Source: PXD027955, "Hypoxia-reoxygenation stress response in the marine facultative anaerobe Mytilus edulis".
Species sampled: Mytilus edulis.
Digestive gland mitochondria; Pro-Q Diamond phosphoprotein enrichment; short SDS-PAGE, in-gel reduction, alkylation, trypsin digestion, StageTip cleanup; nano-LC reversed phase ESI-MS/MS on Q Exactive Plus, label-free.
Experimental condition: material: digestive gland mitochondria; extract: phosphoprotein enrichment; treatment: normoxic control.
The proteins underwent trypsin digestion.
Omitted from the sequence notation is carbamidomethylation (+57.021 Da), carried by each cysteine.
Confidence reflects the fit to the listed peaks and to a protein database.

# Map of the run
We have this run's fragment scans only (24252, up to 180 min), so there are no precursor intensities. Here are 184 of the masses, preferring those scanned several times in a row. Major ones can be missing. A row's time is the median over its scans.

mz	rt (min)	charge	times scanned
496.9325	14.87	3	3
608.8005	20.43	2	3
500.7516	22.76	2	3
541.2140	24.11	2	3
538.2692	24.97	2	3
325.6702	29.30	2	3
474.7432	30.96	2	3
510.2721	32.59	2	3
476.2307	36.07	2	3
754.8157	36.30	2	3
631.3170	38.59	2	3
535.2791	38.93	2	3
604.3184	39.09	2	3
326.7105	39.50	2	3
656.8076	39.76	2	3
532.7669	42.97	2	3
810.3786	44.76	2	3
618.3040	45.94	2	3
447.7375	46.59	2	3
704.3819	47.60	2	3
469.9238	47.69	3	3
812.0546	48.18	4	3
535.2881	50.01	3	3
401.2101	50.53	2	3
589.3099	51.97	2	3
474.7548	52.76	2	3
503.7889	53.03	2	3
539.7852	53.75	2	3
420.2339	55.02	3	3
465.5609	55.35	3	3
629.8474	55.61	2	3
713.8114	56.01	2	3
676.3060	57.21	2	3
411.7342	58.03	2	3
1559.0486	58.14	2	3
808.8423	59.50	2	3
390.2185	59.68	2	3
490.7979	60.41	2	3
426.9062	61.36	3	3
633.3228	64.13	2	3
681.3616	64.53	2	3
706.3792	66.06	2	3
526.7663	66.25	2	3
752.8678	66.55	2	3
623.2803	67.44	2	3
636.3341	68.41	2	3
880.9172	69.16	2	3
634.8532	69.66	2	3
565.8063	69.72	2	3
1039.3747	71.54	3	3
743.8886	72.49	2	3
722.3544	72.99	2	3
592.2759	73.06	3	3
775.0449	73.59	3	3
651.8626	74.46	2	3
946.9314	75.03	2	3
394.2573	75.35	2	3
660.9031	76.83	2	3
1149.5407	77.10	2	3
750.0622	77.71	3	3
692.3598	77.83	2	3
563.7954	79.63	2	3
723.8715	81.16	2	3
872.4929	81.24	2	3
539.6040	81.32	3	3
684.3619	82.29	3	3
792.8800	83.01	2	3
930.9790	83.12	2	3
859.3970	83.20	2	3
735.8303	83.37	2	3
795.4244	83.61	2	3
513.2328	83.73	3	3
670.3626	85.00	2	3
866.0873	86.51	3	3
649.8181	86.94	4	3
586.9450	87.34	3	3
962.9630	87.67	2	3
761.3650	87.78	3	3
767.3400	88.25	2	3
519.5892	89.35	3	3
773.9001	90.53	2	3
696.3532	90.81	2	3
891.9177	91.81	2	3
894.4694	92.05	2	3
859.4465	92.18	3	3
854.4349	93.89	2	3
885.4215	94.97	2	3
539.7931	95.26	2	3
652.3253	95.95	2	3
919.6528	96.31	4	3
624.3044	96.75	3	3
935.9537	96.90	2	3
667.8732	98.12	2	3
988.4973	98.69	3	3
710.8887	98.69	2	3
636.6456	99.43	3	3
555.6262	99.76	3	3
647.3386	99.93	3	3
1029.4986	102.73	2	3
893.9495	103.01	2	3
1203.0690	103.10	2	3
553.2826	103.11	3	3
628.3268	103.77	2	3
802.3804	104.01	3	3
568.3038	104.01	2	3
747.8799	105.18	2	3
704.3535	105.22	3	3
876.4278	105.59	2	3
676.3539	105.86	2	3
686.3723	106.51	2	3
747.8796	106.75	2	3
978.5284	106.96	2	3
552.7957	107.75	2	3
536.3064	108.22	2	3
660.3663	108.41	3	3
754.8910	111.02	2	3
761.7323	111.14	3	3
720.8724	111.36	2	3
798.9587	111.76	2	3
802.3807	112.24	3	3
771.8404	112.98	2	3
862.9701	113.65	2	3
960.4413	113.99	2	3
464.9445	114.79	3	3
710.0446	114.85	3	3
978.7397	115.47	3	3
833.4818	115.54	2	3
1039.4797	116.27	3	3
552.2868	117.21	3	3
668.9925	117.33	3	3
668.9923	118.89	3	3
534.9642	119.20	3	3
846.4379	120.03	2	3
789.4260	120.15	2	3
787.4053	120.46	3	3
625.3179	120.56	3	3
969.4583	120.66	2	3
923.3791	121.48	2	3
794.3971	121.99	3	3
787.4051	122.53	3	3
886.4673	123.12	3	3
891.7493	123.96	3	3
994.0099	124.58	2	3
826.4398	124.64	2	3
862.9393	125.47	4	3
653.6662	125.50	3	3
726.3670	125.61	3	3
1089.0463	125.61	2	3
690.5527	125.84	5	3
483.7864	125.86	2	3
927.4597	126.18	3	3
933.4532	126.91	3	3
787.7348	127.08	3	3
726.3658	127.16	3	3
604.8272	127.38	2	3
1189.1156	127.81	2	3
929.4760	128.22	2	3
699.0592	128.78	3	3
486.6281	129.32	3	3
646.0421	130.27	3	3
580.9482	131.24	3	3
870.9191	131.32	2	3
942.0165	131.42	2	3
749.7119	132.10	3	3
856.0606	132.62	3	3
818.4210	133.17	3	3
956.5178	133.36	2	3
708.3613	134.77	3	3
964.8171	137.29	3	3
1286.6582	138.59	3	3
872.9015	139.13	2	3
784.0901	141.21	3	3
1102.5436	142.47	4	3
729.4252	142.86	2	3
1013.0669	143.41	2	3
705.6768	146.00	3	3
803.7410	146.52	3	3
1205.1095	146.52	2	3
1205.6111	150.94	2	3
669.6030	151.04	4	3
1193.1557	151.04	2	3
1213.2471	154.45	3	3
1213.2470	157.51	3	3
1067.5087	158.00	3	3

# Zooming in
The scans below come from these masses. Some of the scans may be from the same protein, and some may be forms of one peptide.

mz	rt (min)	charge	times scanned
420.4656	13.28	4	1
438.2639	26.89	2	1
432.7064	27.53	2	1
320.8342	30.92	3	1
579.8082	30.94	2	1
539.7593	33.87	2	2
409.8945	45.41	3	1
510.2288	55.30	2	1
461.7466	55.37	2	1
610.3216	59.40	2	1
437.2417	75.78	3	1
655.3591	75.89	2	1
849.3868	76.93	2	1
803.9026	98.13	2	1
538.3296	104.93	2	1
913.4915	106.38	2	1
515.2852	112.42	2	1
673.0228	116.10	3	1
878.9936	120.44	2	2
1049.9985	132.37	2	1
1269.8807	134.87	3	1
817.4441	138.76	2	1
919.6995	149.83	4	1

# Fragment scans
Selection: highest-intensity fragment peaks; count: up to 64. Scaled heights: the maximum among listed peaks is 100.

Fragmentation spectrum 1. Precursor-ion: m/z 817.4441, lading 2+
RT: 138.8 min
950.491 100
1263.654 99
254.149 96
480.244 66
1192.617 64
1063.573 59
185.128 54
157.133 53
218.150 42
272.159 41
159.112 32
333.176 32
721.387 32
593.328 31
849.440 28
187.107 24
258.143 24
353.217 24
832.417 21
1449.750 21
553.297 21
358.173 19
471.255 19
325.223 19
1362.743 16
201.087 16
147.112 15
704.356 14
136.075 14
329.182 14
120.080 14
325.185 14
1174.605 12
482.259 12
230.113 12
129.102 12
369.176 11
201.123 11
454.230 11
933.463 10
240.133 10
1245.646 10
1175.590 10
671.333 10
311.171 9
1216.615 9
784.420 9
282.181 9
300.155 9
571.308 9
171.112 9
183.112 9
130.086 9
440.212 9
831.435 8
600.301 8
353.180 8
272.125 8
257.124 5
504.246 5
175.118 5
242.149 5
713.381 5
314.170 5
What each peak is:
Imm-F: 120.08
y1-H2O: 129.10
y1-NH3: 130.09
y1: 147.11
a2: 157.13
internal SV-CO: 159.11
internal VA: 171.11
b2: 185.13
internal SV: 187.11
internal AE: 201.09
y2-NH3: 201.12
y2: 218.15
internal TQ: 230.11
internal SVA-H2O: 240.13
internal QI: 242.15
b3-H2O: 254.15
internal QQ: 257.12
internal SVA: 258.14
b3: 272.16
internal VAE: 300.16
internal AEL: 314.17
y3: 333.18
b4-H2O: 353.22
internal TQQ: 358.17
internal LTQQ: 471.26
y4: 480.24
internal QIFD: 504.25
b6-H2O: 553.30
b6: 571.31
y5: 593.33
y6-NH3: 704.36
y6: 721.39
y7-H2O: 831.44
y7-NH3: 832.42
y7: 849.44
y8-NH3: 933.46
y8: 950.49
y9: 1063.57
y10-H2O: 1174.61
y10-NH3: 1175.59
y10: 1192.62
y11-H2O: 1245.65
y11: 1263.65
y13: 1449.75
Top hit: ALSVAELTQQIFDAK (firm)

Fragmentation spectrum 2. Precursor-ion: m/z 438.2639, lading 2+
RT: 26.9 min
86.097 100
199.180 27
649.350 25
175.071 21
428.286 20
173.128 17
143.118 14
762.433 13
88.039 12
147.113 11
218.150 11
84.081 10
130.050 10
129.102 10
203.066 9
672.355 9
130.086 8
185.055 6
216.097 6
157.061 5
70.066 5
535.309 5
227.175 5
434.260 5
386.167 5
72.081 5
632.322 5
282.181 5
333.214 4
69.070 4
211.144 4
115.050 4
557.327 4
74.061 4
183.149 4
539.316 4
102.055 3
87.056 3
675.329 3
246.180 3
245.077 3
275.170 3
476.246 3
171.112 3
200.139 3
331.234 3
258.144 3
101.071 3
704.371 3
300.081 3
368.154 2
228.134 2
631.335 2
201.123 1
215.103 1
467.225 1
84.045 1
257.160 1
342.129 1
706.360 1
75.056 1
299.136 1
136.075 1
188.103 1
What each peak is:
Imm-V: 72.08
Imm-T: 74.06
Imm-K-NH3: 84.08
Imm-L/I: 86.10
Imm-N: 87.06
y1-H2O: 129.10
y1-NH3: 130.09
y1: 147.11
internal NT-CO: 188.10
a2: 199.18
internal LN-CO: 200.14
internal NT: 216.10
b2: 227.18
internal LN: 228.13
y2: 246.18
y3: 333.21
y4: 434.26
y5: 535.31
y6-H2O: 631.34
y6-NH3: 632.32
y6: 649.35
y7: 762.43
Top hit: ILNTTSVK (firm)
Likely also present: DSDEPLAK, charge 2, m/z 437.71; its peaks: b2 203.07, y2 218.15, y3 331.23, y4 428.29, y5 557.33, y6 672.36

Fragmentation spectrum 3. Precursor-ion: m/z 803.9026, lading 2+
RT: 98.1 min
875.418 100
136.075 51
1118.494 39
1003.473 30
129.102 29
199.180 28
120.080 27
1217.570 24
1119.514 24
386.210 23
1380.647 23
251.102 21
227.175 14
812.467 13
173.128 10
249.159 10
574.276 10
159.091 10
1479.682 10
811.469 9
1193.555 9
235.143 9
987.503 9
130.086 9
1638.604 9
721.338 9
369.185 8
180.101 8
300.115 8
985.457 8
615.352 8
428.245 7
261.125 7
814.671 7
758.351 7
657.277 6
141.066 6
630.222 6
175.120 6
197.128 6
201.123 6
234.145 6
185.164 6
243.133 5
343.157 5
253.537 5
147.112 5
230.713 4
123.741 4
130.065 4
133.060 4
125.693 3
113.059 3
What each peak is:
Imm-F: 120.08
Imm-Y: 136.08
y1: 175.12
a2: 199.18
b2: 227.18
y3-NH3: 369.19
y3: 386.21
y5: 574.28
y6: 721.34
y8: 875.42
y9: 1003.47
y10: 1118.49
y11: 1217.57
y12: 1380.65
Top hit: ILYVDQPGFGMPNR (firm)

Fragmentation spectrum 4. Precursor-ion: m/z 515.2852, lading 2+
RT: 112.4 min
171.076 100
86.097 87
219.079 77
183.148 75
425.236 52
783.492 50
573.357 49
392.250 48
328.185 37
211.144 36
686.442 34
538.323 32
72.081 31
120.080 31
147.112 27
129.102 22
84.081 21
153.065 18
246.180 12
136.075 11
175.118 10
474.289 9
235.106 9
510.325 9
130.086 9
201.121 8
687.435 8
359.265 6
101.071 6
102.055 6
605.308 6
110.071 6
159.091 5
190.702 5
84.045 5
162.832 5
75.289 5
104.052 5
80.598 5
What each peak is:
Imm-V: 72.08
Imm-K-NH3: 84.08
Imm-L/I: 86.10
Imm-M: 104.05
y1-H2O: 129.10
y1-NH3: 130.09
y1: 147.11
internal PI-CO: 183.15
internal PI: 211.14
a2: 219.08
y2: 246.18
internal IVD: 328.19
y3: 359.27
y7^2: 392.25
internal PIVD: 425.24
y4: 474.29
internal PIVDL: 538.32
y5: 573.36
y6: 686.44
y7: 783.49
Top hit: DMPIVDLVK (firm)

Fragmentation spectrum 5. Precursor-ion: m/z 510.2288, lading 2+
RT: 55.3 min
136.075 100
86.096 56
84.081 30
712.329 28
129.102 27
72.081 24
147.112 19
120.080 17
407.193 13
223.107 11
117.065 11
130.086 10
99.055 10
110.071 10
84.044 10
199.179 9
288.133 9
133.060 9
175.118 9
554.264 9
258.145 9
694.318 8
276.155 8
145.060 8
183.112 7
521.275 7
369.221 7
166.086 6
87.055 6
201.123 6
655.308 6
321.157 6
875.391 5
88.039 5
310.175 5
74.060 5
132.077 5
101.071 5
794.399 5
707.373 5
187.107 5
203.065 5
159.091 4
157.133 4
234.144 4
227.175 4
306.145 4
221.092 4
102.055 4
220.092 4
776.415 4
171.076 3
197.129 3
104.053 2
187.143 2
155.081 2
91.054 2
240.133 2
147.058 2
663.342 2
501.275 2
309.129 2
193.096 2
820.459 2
What each peak is:
Imm-T: 74.06
Imm-E-H2O: 84.04
Imm-K-NH3: 84.08
Imm-E: 102.06
Imm-M: 104.05
a2: 117.07
Imm-F: 120.08
y1-H2O: 129.10
y1-NH3: 130.09
Imm-Y: 136.08
b2: 145.06
y1: 147.11
internal YG-CO: 193.10
internal YG: 221.09
y2-H2O: 258.15
y2: 276.16
internal GTF-H2O: 288.13
internal GTF: 306.15
y3: 407.19
y4: 554.26
y5: 655.31
y6-H2O: 694.32
y6: 712.33
y7: 875.39
Top hit: GSYGTFMEK (firm)

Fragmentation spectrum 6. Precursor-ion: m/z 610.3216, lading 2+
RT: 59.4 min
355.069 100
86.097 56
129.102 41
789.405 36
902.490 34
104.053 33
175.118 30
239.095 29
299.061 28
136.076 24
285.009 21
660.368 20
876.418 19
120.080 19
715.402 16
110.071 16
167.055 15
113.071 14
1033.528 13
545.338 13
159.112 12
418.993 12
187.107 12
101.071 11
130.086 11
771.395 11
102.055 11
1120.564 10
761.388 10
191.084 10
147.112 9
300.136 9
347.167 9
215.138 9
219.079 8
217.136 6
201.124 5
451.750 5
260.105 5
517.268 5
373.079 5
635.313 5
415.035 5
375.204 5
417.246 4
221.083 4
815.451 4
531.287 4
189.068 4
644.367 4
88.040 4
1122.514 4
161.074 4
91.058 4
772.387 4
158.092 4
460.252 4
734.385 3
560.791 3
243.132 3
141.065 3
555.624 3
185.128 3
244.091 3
What each peak is:
Imm-L/I: 86.10
Imm-D: 88.04
Imm-E: 102.06
Imm-M: 104.05
y1-NH3: 158.09
a2: 159.11
y1: 175.12
b2: 187.11
b3-H2O: 300.14
y7^2: 451.75
y8^2: 517.27
y4: 545.34
y9^2: 560.79
y5: 660.37
y6-H2O: 771.40
y6-NH3: 772.39
y6: 789.41
y7: 902.49
y8: 1033.53
y9: 1120.56
Top hit: VSMLEDEIKR (firm)

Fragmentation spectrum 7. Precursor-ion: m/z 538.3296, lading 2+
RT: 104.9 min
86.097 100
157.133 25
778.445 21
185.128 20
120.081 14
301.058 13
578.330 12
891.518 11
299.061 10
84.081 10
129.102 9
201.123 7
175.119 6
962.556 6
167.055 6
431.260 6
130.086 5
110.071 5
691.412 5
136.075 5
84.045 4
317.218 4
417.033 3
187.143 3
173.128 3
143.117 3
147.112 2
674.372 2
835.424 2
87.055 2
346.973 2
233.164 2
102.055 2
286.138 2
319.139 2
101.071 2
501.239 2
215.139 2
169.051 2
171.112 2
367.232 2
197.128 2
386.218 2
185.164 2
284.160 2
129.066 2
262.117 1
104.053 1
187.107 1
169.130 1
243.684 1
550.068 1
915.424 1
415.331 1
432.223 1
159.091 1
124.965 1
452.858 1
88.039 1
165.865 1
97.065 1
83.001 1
What each peak is:
Imm-K-NH3: 84.08
Imm-L/I: 86.10
Imm-N: 87.06
Imm-F: 120.08
y1-H2O: 129.10
y1-NH3: 130.09
internal GI-CO: 143.12
y1: 147.11
a2: 157.13
internal GI: 171.11
internal LS-CO: 173.13
b2: 185.13
internal LS: 201.12
internal FN: 262.12
y3: 317.22
internal FNG: 319.14
b4-H2O: 367.23
y4: 431.26
internal IFNG: 432.22
y5: 578.33
y6: 691.41
y7: 778.45
y9: 962.56
Top hit: LALSIFNGIK (firm)

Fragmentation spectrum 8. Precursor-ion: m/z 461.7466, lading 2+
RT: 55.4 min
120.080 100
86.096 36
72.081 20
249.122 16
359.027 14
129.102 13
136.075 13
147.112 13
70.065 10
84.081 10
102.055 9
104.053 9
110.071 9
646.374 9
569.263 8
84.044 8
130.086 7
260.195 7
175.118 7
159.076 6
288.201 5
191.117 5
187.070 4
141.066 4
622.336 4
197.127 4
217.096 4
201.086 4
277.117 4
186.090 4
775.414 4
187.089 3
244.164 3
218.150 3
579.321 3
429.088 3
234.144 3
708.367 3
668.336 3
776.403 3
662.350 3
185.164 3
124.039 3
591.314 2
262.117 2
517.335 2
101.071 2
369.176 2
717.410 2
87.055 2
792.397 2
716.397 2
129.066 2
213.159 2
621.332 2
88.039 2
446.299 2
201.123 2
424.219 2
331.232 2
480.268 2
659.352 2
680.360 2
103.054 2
What each peak is:
Imm-V: 72.08
Imm-E-H2O: 84.04
Imm-K-NH3: 84.08
Imm-L/I: 86.10
Imm-E: 102.06
Imm-F: 120.08
y1-H2O: 129.10
y1-NH3: 130.09
internal AS-H2O: 141.07
y1: 147.11
internal AS: 159.08
internal VL-CO: 185.16
internal EA: 201.09
internal VL: 213.16
a2: 249.12
y2: 260.20
b2: 277.12
y4: 446.30
y5: 517.34
y6: 646.37
y7: 775.41
Top hit: FEEASVLK (firm)

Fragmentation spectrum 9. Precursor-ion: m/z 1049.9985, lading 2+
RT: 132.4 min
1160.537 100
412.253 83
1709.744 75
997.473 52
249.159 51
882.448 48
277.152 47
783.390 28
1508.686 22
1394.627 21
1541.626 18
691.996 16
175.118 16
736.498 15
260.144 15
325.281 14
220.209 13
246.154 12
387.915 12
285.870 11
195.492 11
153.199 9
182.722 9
What each peak is:
y1: 175.12
y2: 246.15
a2: 249.16
b2: 277.15
y6: 783.39
y7: 882.45
y8: 997.47
y9: 1160.54
y11: 1394.63
y12: 1508.69
y15: 1709.74
Top hit: YLIGGSNSFYDVYCTLAR (firm)

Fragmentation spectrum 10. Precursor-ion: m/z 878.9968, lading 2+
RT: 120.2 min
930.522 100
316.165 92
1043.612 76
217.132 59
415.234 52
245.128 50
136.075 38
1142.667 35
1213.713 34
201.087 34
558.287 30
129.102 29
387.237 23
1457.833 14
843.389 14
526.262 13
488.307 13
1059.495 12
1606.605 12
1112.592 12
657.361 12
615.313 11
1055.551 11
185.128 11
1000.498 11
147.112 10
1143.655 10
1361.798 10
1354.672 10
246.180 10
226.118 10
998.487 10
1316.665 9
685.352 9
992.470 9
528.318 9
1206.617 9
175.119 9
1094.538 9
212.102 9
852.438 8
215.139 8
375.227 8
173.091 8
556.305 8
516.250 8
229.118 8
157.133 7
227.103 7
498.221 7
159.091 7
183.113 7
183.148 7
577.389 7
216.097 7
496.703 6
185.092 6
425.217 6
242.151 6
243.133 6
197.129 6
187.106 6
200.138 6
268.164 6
What each peak is:
y1-H2O: 129.10
y1: 147.11
a2: 173.09
b2: 201.09
internal IGA: 242.15
y2: 246.18
internal AVP: 268.16
internal PFA: 316.17
y3: 375.23
internal AVPF: 415.23
y4: 488.31
b5-H2O: 526.26
internal PFAVI: 528.32
b6: 615.31
y9: 930.52
y10: 1043.61
y11: 1142.67
y12: 1213.71
y14: 1457.83
Top hit: EAVPFAVIGANTVIEVK (firm)

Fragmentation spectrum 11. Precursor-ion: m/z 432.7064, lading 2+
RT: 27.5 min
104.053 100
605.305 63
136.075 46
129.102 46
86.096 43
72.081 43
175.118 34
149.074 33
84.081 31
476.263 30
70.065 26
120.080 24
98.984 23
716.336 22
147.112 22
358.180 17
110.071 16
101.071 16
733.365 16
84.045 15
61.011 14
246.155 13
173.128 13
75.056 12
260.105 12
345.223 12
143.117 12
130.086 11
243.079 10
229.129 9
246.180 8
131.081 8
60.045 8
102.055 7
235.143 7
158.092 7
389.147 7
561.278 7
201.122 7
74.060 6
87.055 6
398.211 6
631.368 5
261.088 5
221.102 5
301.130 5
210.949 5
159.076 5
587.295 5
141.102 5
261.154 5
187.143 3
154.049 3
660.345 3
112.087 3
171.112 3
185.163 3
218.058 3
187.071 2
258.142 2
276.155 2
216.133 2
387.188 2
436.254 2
What each peak is:
Imm-V: 72.08
Imm-E-H2O: 84.05
Imm-Q: 101.07
Imm-E: 102.06
Imm-M: 104.05
Imm-R-NH3: 112.09
internal VA-CO: 143.12
y1-NH3: 158.09
internal VA: 171.11
y1: 175.12
y2-NH3: 229.13
b2-NH3: 243.08
y2: 246.16
b2: 260.11
internal EM: 261.09
y3: 345.22
y6-H2O^2: 358.18
b3: 389.15
y4: 476.26
y5-H2O: 587.30
y5: 605.31
y6-NH3: 716.34
y6: 733.37
Top hit: MQEMVAR (firm)

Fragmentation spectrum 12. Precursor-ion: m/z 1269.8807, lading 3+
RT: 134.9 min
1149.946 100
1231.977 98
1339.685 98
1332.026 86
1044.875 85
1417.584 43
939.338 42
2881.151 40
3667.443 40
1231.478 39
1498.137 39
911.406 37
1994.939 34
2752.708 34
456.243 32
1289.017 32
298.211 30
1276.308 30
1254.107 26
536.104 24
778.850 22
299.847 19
What each peak is:
b4: 456.24
y6: 911.41
y16^2: 1044.88
y18^2: 1149.95
y19^2: 1231.48
y19^2 isotope: 1231.98
Top hit: VLDQIDEYGISIYPLPDCDSDEDEDYREQCR (tentative)

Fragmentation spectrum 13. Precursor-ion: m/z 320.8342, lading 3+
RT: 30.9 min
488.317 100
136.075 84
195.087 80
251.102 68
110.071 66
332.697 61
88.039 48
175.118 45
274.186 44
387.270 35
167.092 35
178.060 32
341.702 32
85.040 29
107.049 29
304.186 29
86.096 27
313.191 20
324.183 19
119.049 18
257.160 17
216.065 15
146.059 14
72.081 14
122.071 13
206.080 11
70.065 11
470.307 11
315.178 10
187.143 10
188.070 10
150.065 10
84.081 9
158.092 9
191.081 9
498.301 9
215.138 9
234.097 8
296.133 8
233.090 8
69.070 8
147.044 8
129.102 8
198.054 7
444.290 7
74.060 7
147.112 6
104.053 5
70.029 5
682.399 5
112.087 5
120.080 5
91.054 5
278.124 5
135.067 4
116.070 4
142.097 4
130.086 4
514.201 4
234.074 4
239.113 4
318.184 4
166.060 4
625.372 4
What each peak is:
Imm-V: 72.08
Imm-T: 74.06
Imm-L/I: 86.10
a1: 88.04
Imm-H: 110.07
Imm-R-NH3: 112.09
Imm-Y: 136.08
y1-NH3: 158.09
internal GH-CO: 167.09
y1: 175.12
internal TI-CO: 187.14
internal GH: 195.09
internal TI: 215.14
internal HT: 239.11
a2: 251.10
y2-NH3: 257.16
y2: 274.19
internal GHT-H2O: 278.12
internal GHT: 296.13
y5-H2O^2: 304.19
y5^2: 313.19
y6-H2O^2: 332.70
y6^2: 341.70
y3: 387.27
y4-H2O: 470.31
y4: 488.32
y5: 625.37
y6: 682.40
Top hit: DYGHTIVR (firm)

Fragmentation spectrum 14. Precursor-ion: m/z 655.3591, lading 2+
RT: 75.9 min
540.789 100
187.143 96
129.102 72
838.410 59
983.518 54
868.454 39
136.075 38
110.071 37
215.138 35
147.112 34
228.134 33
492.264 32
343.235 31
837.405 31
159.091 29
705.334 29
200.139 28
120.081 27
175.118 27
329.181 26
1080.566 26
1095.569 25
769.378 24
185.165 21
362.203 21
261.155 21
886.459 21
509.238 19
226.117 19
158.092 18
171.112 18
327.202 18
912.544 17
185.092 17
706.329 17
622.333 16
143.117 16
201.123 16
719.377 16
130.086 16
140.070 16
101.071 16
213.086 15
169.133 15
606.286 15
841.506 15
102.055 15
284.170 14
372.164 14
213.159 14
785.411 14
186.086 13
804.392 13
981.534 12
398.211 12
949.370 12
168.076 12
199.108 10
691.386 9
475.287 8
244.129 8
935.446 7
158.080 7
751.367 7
What each peak is:
Imm-E: 102.06
Imm-H: 110.07
y1-H2O: 129.10
y1-NH3: 130.09
y1: 147.11
a2: 187.14
b2: 215.14
y2: 284.17
internal NLV: 327.20
b3: 329.18
y3: 398.21
y5-H2O: 622.33
y6-H2O: 751.37
y6: 769.38
y7: 868.45
y8: 981.53
y9: 1095.57
Top hit: TLNLVEELNHK (firm)

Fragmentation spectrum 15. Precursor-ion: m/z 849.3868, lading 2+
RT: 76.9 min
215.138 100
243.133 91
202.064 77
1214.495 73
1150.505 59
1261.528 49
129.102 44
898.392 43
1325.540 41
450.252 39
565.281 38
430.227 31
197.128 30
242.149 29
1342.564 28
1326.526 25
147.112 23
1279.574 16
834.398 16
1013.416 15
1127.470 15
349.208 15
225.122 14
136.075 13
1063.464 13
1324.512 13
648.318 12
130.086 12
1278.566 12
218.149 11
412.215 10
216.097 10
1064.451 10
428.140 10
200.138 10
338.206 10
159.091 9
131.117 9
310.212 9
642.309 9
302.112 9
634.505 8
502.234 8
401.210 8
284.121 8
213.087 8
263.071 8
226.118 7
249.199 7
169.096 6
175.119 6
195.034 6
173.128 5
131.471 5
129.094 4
What each peak is:
y1-H2O: 129.10
y1-NH3: 130.09
y1: 147.11
Imm-W: 159.09
a2: 215.14
internal QS: 216.10
b2-H2O: 225.12
internal IQ: 242.15
b2: 243.13
internal M[+15.9949]D: 263.07
internal DW: 302.11
b3-H2O: 338.21
y3: 349.21
y4: 450.25
y5: 565.28
y6-CH4SO: 648.32
y7-CH4SO: 834.40
y7: 898.39
y8: 1013.42
y9-CH4SO: 1063.46
y9: 1127.47
y10: 1214.50
y11-NH3: 1325.54
y11: 1342.56
Top hit: ELIQSNDWM[+15.9949]DTTTK (firm)

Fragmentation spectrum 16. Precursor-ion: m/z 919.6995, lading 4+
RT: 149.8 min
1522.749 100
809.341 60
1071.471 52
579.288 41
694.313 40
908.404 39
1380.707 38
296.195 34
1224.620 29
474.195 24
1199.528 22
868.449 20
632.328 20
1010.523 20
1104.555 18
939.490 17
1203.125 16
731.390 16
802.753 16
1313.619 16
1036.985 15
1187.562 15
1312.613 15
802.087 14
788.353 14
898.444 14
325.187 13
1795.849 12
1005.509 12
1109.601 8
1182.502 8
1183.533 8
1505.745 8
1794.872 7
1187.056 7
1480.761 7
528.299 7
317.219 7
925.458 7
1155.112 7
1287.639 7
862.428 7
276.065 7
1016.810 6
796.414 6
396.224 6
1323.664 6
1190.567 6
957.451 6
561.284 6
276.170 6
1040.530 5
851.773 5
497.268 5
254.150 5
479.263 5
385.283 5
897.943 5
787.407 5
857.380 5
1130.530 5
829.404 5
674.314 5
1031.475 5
What each peak is:
internal DC: 276.07
internal FK: 276.17
b3-H2O: 296.20
internal PGFGD: 474.20
b5: 528.30
y4: 579.29
y5: 694.31
y6: 809.34
y20^3: 829.40
y7: 908.40
y16^2: 1036.99
y8: 1071.47
y9-NH3: 1182.50
y19^2: 1187.06
y19^2 isotope: 1187.56
y9: 1199.53
y10: 1312.61
y10 isotope: 1313.62
y12: 1522.75
Top hit: LTVVDTPGFGDSLNSVDCFKPIIQYVDDQFER isolated at M+1 (good)

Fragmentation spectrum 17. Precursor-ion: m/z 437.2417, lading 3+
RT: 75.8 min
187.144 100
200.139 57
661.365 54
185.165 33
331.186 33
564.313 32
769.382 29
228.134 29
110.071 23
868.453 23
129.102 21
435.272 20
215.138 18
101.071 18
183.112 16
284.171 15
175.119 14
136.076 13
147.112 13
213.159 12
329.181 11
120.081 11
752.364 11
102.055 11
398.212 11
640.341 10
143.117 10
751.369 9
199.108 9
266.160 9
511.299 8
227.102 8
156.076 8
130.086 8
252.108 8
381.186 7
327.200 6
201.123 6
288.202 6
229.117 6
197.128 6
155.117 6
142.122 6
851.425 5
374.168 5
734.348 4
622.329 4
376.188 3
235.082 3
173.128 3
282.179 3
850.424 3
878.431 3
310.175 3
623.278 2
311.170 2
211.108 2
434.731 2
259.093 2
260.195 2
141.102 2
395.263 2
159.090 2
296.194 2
Same neutral mass as scan 14, in a different charge state and at about the same time. Shared peaks include scan 14's b2, b3, y1, y2, y3, y6 and y7.
What each peak is:
Imm-E: 102.06
Imm-H: 110.07
y1-H2O: 129.10
y1-NH3: 130.09
y1: 147.11
a2: 187.14
b2-H2O: 197.13
b2: 215.14
y2-H2O: 266.16
y2: 284.17
b3-H2O: 311.17
internal NLV: 327.20
b3: 329.18
y6-H2O^2: 376.19
y3-NH3: 381.19
y3: 398.21
y7^2: 434.73
y4: 511.30
y5-H2O: 622.33
y5: 640.34
y6-H2O: 751.37
y6-NH3: 752.36
y6: 769.38
y7-NH3: 851.43
y7: 868.45
Top hit: TLNLVEELNHK (firm)

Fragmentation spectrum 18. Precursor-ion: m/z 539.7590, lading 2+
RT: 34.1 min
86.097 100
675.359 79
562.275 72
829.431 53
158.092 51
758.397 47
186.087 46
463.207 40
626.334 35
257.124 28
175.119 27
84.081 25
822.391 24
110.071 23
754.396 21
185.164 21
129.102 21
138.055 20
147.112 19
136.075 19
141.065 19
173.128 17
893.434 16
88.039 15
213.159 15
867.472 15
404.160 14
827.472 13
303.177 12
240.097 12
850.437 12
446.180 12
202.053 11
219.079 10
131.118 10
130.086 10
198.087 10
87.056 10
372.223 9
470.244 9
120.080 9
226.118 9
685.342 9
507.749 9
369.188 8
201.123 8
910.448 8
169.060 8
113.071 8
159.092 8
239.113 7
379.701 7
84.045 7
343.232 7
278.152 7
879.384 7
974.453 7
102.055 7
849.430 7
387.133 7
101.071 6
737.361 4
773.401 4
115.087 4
What each peak is:
Imm-L/I: 86.10
a1: 87.06
a2: 158.09
b2-NH3: 169.06
y1: 175.12
internal IV-CO: 185.16
b2: 186.09
internal IV: 213.16
internal AM[+15.9949]: 219.08
b3-H2O: 239.11
b3-NH3: 240.10
b3: 257.12
y3: 303.18
b4-NH3: 387.13
b4: 404.16
y4-NH3: 446.18
y4: 463.21
y5: 562.28
y6: 675.36
y7-CH4SO: 758.40
y7: 822.39
y8-CH4SO: 829.43
y8: 893.43
Top hit: NAAM[+15.9949]IVCGAR (firm)

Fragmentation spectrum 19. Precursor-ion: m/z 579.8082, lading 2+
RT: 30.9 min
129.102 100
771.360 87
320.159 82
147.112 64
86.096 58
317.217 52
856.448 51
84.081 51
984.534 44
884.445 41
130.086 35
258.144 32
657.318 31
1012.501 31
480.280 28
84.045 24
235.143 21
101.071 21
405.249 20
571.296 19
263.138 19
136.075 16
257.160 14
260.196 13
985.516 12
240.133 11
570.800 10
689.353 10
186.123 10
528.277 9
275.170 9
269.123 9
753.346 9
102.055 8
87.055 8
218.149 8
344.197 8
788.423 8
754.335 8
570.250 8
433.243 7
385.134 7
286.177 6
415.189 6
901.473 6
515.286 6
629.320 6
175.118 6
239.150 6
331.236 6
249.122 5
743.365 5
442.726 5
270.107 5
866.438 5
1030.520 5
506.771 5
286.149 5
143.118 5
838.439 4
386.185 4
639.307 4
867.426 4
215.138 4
What each peak is:
Imm-E-H2O: 84.05
Imm-K-NH3: 84.08
Imm-L/I: 86.10
Imm-N: 87.06
Imm-Q: 101.07
a1: 102.06
y1-H2O: 129.10
y1-NH3: 130.09
y1: 147.11
y2-H2O: 257.16
y2-NH3: 258.14
b2-NH3: 269.12
y2: 275.17
b2: 286.15
b5-H2O^2: 320.16
b6^2: 386.19
b3: 415.19
b7^2: 442.73
y8-NH3^2: 506.77
y8^2: 515.29
b4: 528.28
p-H2O^2: 570.80
p-NH3^2: 571.30
a5: 629.32
b5-H2O: 639.31
b5: 657.32
a6: 743.37
b6-H2O: 753.35
b6-NH3: 754.34
b6: 771.36
a7: 856.45
b7-H2O: 866.44
b7: 884.45
b8: 1012.50
Top hit: ERELENLQK (firm)

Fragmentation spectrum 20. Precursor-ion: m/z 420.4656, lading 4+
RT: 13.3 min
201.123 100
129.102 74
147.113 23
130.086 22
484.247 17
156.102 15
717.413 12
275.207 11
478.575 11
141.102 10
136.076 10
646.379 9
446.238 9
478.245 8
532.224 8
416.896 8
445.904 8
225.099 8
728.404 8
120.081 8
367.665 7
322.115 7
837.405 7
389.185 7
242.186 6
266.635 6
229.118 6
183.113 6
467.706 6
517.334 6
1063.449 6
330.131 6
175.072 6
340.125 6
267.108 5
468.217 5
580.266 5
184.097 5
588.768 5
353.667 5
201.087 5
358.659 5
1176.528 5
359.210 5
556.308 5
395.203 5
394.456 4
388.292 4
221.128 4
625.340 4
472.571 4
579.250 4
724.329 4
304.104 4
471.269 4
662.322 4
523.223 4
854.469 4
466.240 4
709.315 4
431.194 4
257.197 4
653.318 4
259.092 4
What each peak is:
y1-H2O: 129.10
y1-NH3: 130.09
y1: 147.11
internal AE: 201.09
a2: 201.12
internal SH: 225.10
b2: 229.12
internal LK: 242.19
y2-H2O: 257.20
internal EE: 259.09
internal EH: 267.11
y2: 275.21
internal DSH-H2O: 322.12
internal AEE: 330.13
internal DSH: 340.13
y6^2: 359.21
y3: 388.29
internal HKE: 395.20
y10^3: 416.90
y11^3: 445.90
y11^3 isotope: 446.24
internal KEHA: 466.24
internal DSHK: 468.22
y12^3: 484.25
y4: 517.33
y9^2: 556.31
y5: 646.38
y6: 717.41
y7: 854.47
Top hit: DIDSHKEHAEELKK (firm)

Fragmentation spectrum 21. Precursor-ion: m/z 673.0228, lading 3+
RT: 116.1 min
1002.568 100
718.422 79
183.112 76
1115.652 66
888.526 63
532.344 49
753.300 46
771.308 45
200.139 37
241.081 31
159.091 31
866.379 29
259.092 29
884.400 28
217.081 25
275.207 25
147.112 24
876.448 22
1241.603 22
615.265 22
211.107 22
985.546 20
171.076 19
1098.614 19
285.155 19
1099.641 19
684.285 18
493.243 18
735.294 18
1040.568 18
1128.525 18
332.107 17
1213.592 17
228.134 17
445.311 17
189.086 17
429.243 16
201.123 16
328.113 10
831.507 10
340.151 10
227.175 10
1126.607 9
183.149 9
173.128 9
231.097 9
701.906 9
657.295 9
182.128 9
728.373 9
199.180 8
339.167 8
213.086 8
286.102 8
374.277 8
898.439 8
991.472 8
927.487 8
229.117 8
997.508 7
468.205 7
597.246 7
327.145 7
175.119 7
What each peak is: none
Top hit: unknown

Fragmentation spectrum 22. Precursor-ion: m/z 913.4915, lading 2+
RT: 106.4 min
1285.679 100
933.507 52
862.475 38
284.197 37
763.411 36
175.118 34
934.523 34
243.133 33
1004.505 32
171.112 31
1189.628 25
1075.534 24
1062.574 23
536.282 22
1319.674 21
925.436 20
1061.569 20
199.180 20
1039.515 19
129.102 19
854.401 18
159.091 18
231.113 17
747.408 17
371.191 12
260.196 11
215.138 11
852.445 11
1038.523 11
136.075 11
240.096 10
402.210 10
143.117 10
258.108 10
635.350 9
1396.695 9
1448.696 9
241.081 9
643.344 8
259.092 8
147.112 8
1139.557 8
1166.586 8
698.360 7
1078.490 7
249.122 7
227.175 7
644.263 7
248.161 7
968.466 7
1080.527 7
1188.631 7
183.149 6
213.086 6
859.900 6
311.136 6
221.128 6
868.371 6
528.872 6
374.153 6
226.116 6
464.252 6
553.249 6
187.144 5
What each peak is:
y1-H2O: 129.10
a2: 143.12
y1: 147.11
Imm-W: 159.09
b2: 171.11
internal AGE-H2O: 240.10
y2: 248.16
internal AGE: 258.11
b3: 284.20
internal LEQ: 371.19
y12^2: 643.34
y13-H2O^2: 698.36
y6: 747.41
b10-NH3: 933.51
y9: 1004.51
b11-H2O: 1061.57
b11-H2O isotope: 1062.57
y10: 1075.53
y11: 1188.63
y12: 1285.68
y13-NH3: 1396.70
b14-NH3: 1448.70
Top hit: AVLEQPIAAGEWEAITK (firm)

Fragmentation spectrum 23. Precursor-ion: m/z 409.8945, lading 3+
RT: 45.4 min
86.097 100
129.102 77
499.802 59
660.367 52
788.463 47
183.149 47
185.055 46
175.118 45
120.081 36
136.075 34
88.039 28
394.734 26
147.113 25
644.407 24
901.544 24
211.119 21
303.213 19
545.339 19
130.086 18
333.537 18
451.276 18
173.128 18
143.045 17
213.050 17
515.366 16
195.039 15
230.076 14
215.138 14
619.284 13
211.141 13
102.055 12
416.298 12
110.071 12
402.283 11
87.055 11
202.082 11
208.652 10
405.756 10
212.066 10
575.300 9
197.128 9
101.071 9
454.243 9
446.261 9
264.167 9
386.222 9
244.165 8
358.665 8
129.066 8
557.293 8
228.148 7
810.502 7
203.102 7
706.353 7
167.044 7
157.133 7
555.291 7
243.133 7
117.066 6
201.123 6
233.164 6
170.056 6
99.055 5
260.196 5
What each peak is:
Imm-L/I: 86.10
Imm-N: 87.06
a1: 88.04
Imm-E: 102.06
y1: 175.12
a2: 202.08
y3^2: 208.65
b2-H2O: 212.07
b2-NH3: 213.05
internal EL-CO: 215.14
b2: 230.08
internal EL: 243.13
y4-H2O^2: 264.17
y2: 303.21
y8^3: 333.54
y6-NH3^2: 386.22
y6^2: 394.73
y3: 416.30
y7^2: 451.28
y8^2: 499.80
y4: 545.34
y5: 660.37
y6: 788.46
y7: 901.54
Top hit: DNPLKDELKR (firm)

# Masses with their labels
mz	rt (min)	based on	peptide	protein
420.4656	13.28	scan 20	DIDSHKEHAEELKK	UspA domain-containing protein (A0A8S3SU36)
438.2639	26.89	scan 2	ILNTTSVK	E1.1.1.30 (A0A8S3QE46)
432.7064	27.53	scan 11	MQEMVAR	SEPT2 (A0A8S3PX86)
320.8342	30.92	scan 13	DYGHTIVR	Leucine-rich repeat-containing protein 59 (A0A8S3SCM0)
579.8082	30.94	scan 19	ERELENLQK	Leucine-rich repeat-containing protein 59 (A0A8S3SCM0)
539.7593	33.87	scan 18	NAAM[+15.9949]IVCGAR	UspA domain-containing protein (A0A8S3SU36)
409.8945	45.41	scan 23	DNPLKDELKR	Leucine-rich repeat-containing protein 59 (A0A8S3SCM0)
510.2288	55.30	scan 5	GSYGTFMEK	glutamine--fructose-6-phosphate transaminase (isomerizing) (A0A8S3SJS4)
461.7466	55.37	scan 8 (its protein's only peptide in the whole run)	FEEASVLK	RALBP1 (A0A8S3RU12) (rests on one peptide)
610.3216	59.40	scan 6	VSMLEDEIKR	glutamine--fructose-6-phosphate transaminase (isomerizing) (A0A8S3SJS4)
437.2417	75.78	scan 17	TLNLVEELNHK	Dynamin N-terminal domain-containing protein (A0A8S3SIR4)
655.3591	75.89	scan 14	TLNLVEELNHK	Dynamin N-terminal domain-containing protein (A0A8S3SIR4)
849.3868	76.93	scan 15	ELIQSNDWM[+15.9949]DTTTK	MMEL1 (A0A8S3R7I6)
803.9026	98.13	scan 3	ILYVDQPGFGMPNR	MMEL1 (A0A8S3R7I6)
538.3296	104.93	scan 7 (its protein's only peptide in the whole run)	LALSIFNGIK	HSD17B12 (A0A8S3RGL6) (rests on one peptide)
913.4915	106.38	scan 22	AVLEQPIAAGEWEAITK	MMEL1 (A0A8S3R7I6)
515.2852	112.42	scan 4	DMPIVDLVK	Proteasome subunit alpha type (A0A8S3STA3)
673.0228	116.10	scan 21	unknown	-
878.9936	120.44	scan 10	EAVPFAVIGANTVIEVK	SEPT2 (A0A8S3PX86)
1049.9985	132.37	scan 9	YLIGGSNSFYDVYCTLAR	E1.1.1.30 (A0A8S3QE46)
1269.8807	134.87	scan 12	VLDQIDEYGISIYPLPDCDSDEDEDYREQCR (uncertain)	SEPT2 (A0A8S3PX86), if the peptide is right
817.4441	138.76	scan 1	ALSVAELTQQIFDAK	Tubulin beta chain (A0A8S3QAI2)
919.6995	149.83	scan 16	LTVVDTPGFGDSLNSVDCFKPIIQYVDDQFER isolated at M+1	SEPT2 (A0A8S3PX86)

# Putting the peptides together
- Scans 2 and 9: 2 peptides of E1.1.1.30 (MEDL_7977, A0A8S3QE46). These scans cover residues 148-155 and 277-294 of its 317 residues.
- Scans 3, 15 and 22: 3 peptides of MMEL1 (MEDL_17309, A0A8S3R7I6). These scans cover residues 157-173, 251-264 and 477-490 of its 776 residues.
- Scans 5 and 6: 2 peptides of glutamine--fructose-6-phosphate transaminase (isomerizing) (MEDL_32506, A0A8S3SJS4). These scans cover residues 35-44 and 305-313 of its 503 residues.
- Scans 10, 11 and 16: 3 peptides of SEPT2 (MEDL_3135, A0A8S3PX86). These scans cover residues 356-387, 492-508 and 579-585 of its 684 residues. Scan 12 may belong here too.
- Scans 13, 19 and 23: 3 peptides of Leucine-rich repeat-containing protein 59 (MEDL_29533, A0A8S3SCM0). These scans cover residues 112-121, 161-169 and 259-266 of its 291 residues.
- Scans 18 and 20: 2 peptides of UspA domain-containing protein (MEDL_33617, A0A8S3SU36). These scans cover residues 68-81 and 111-120 of its 205 residues.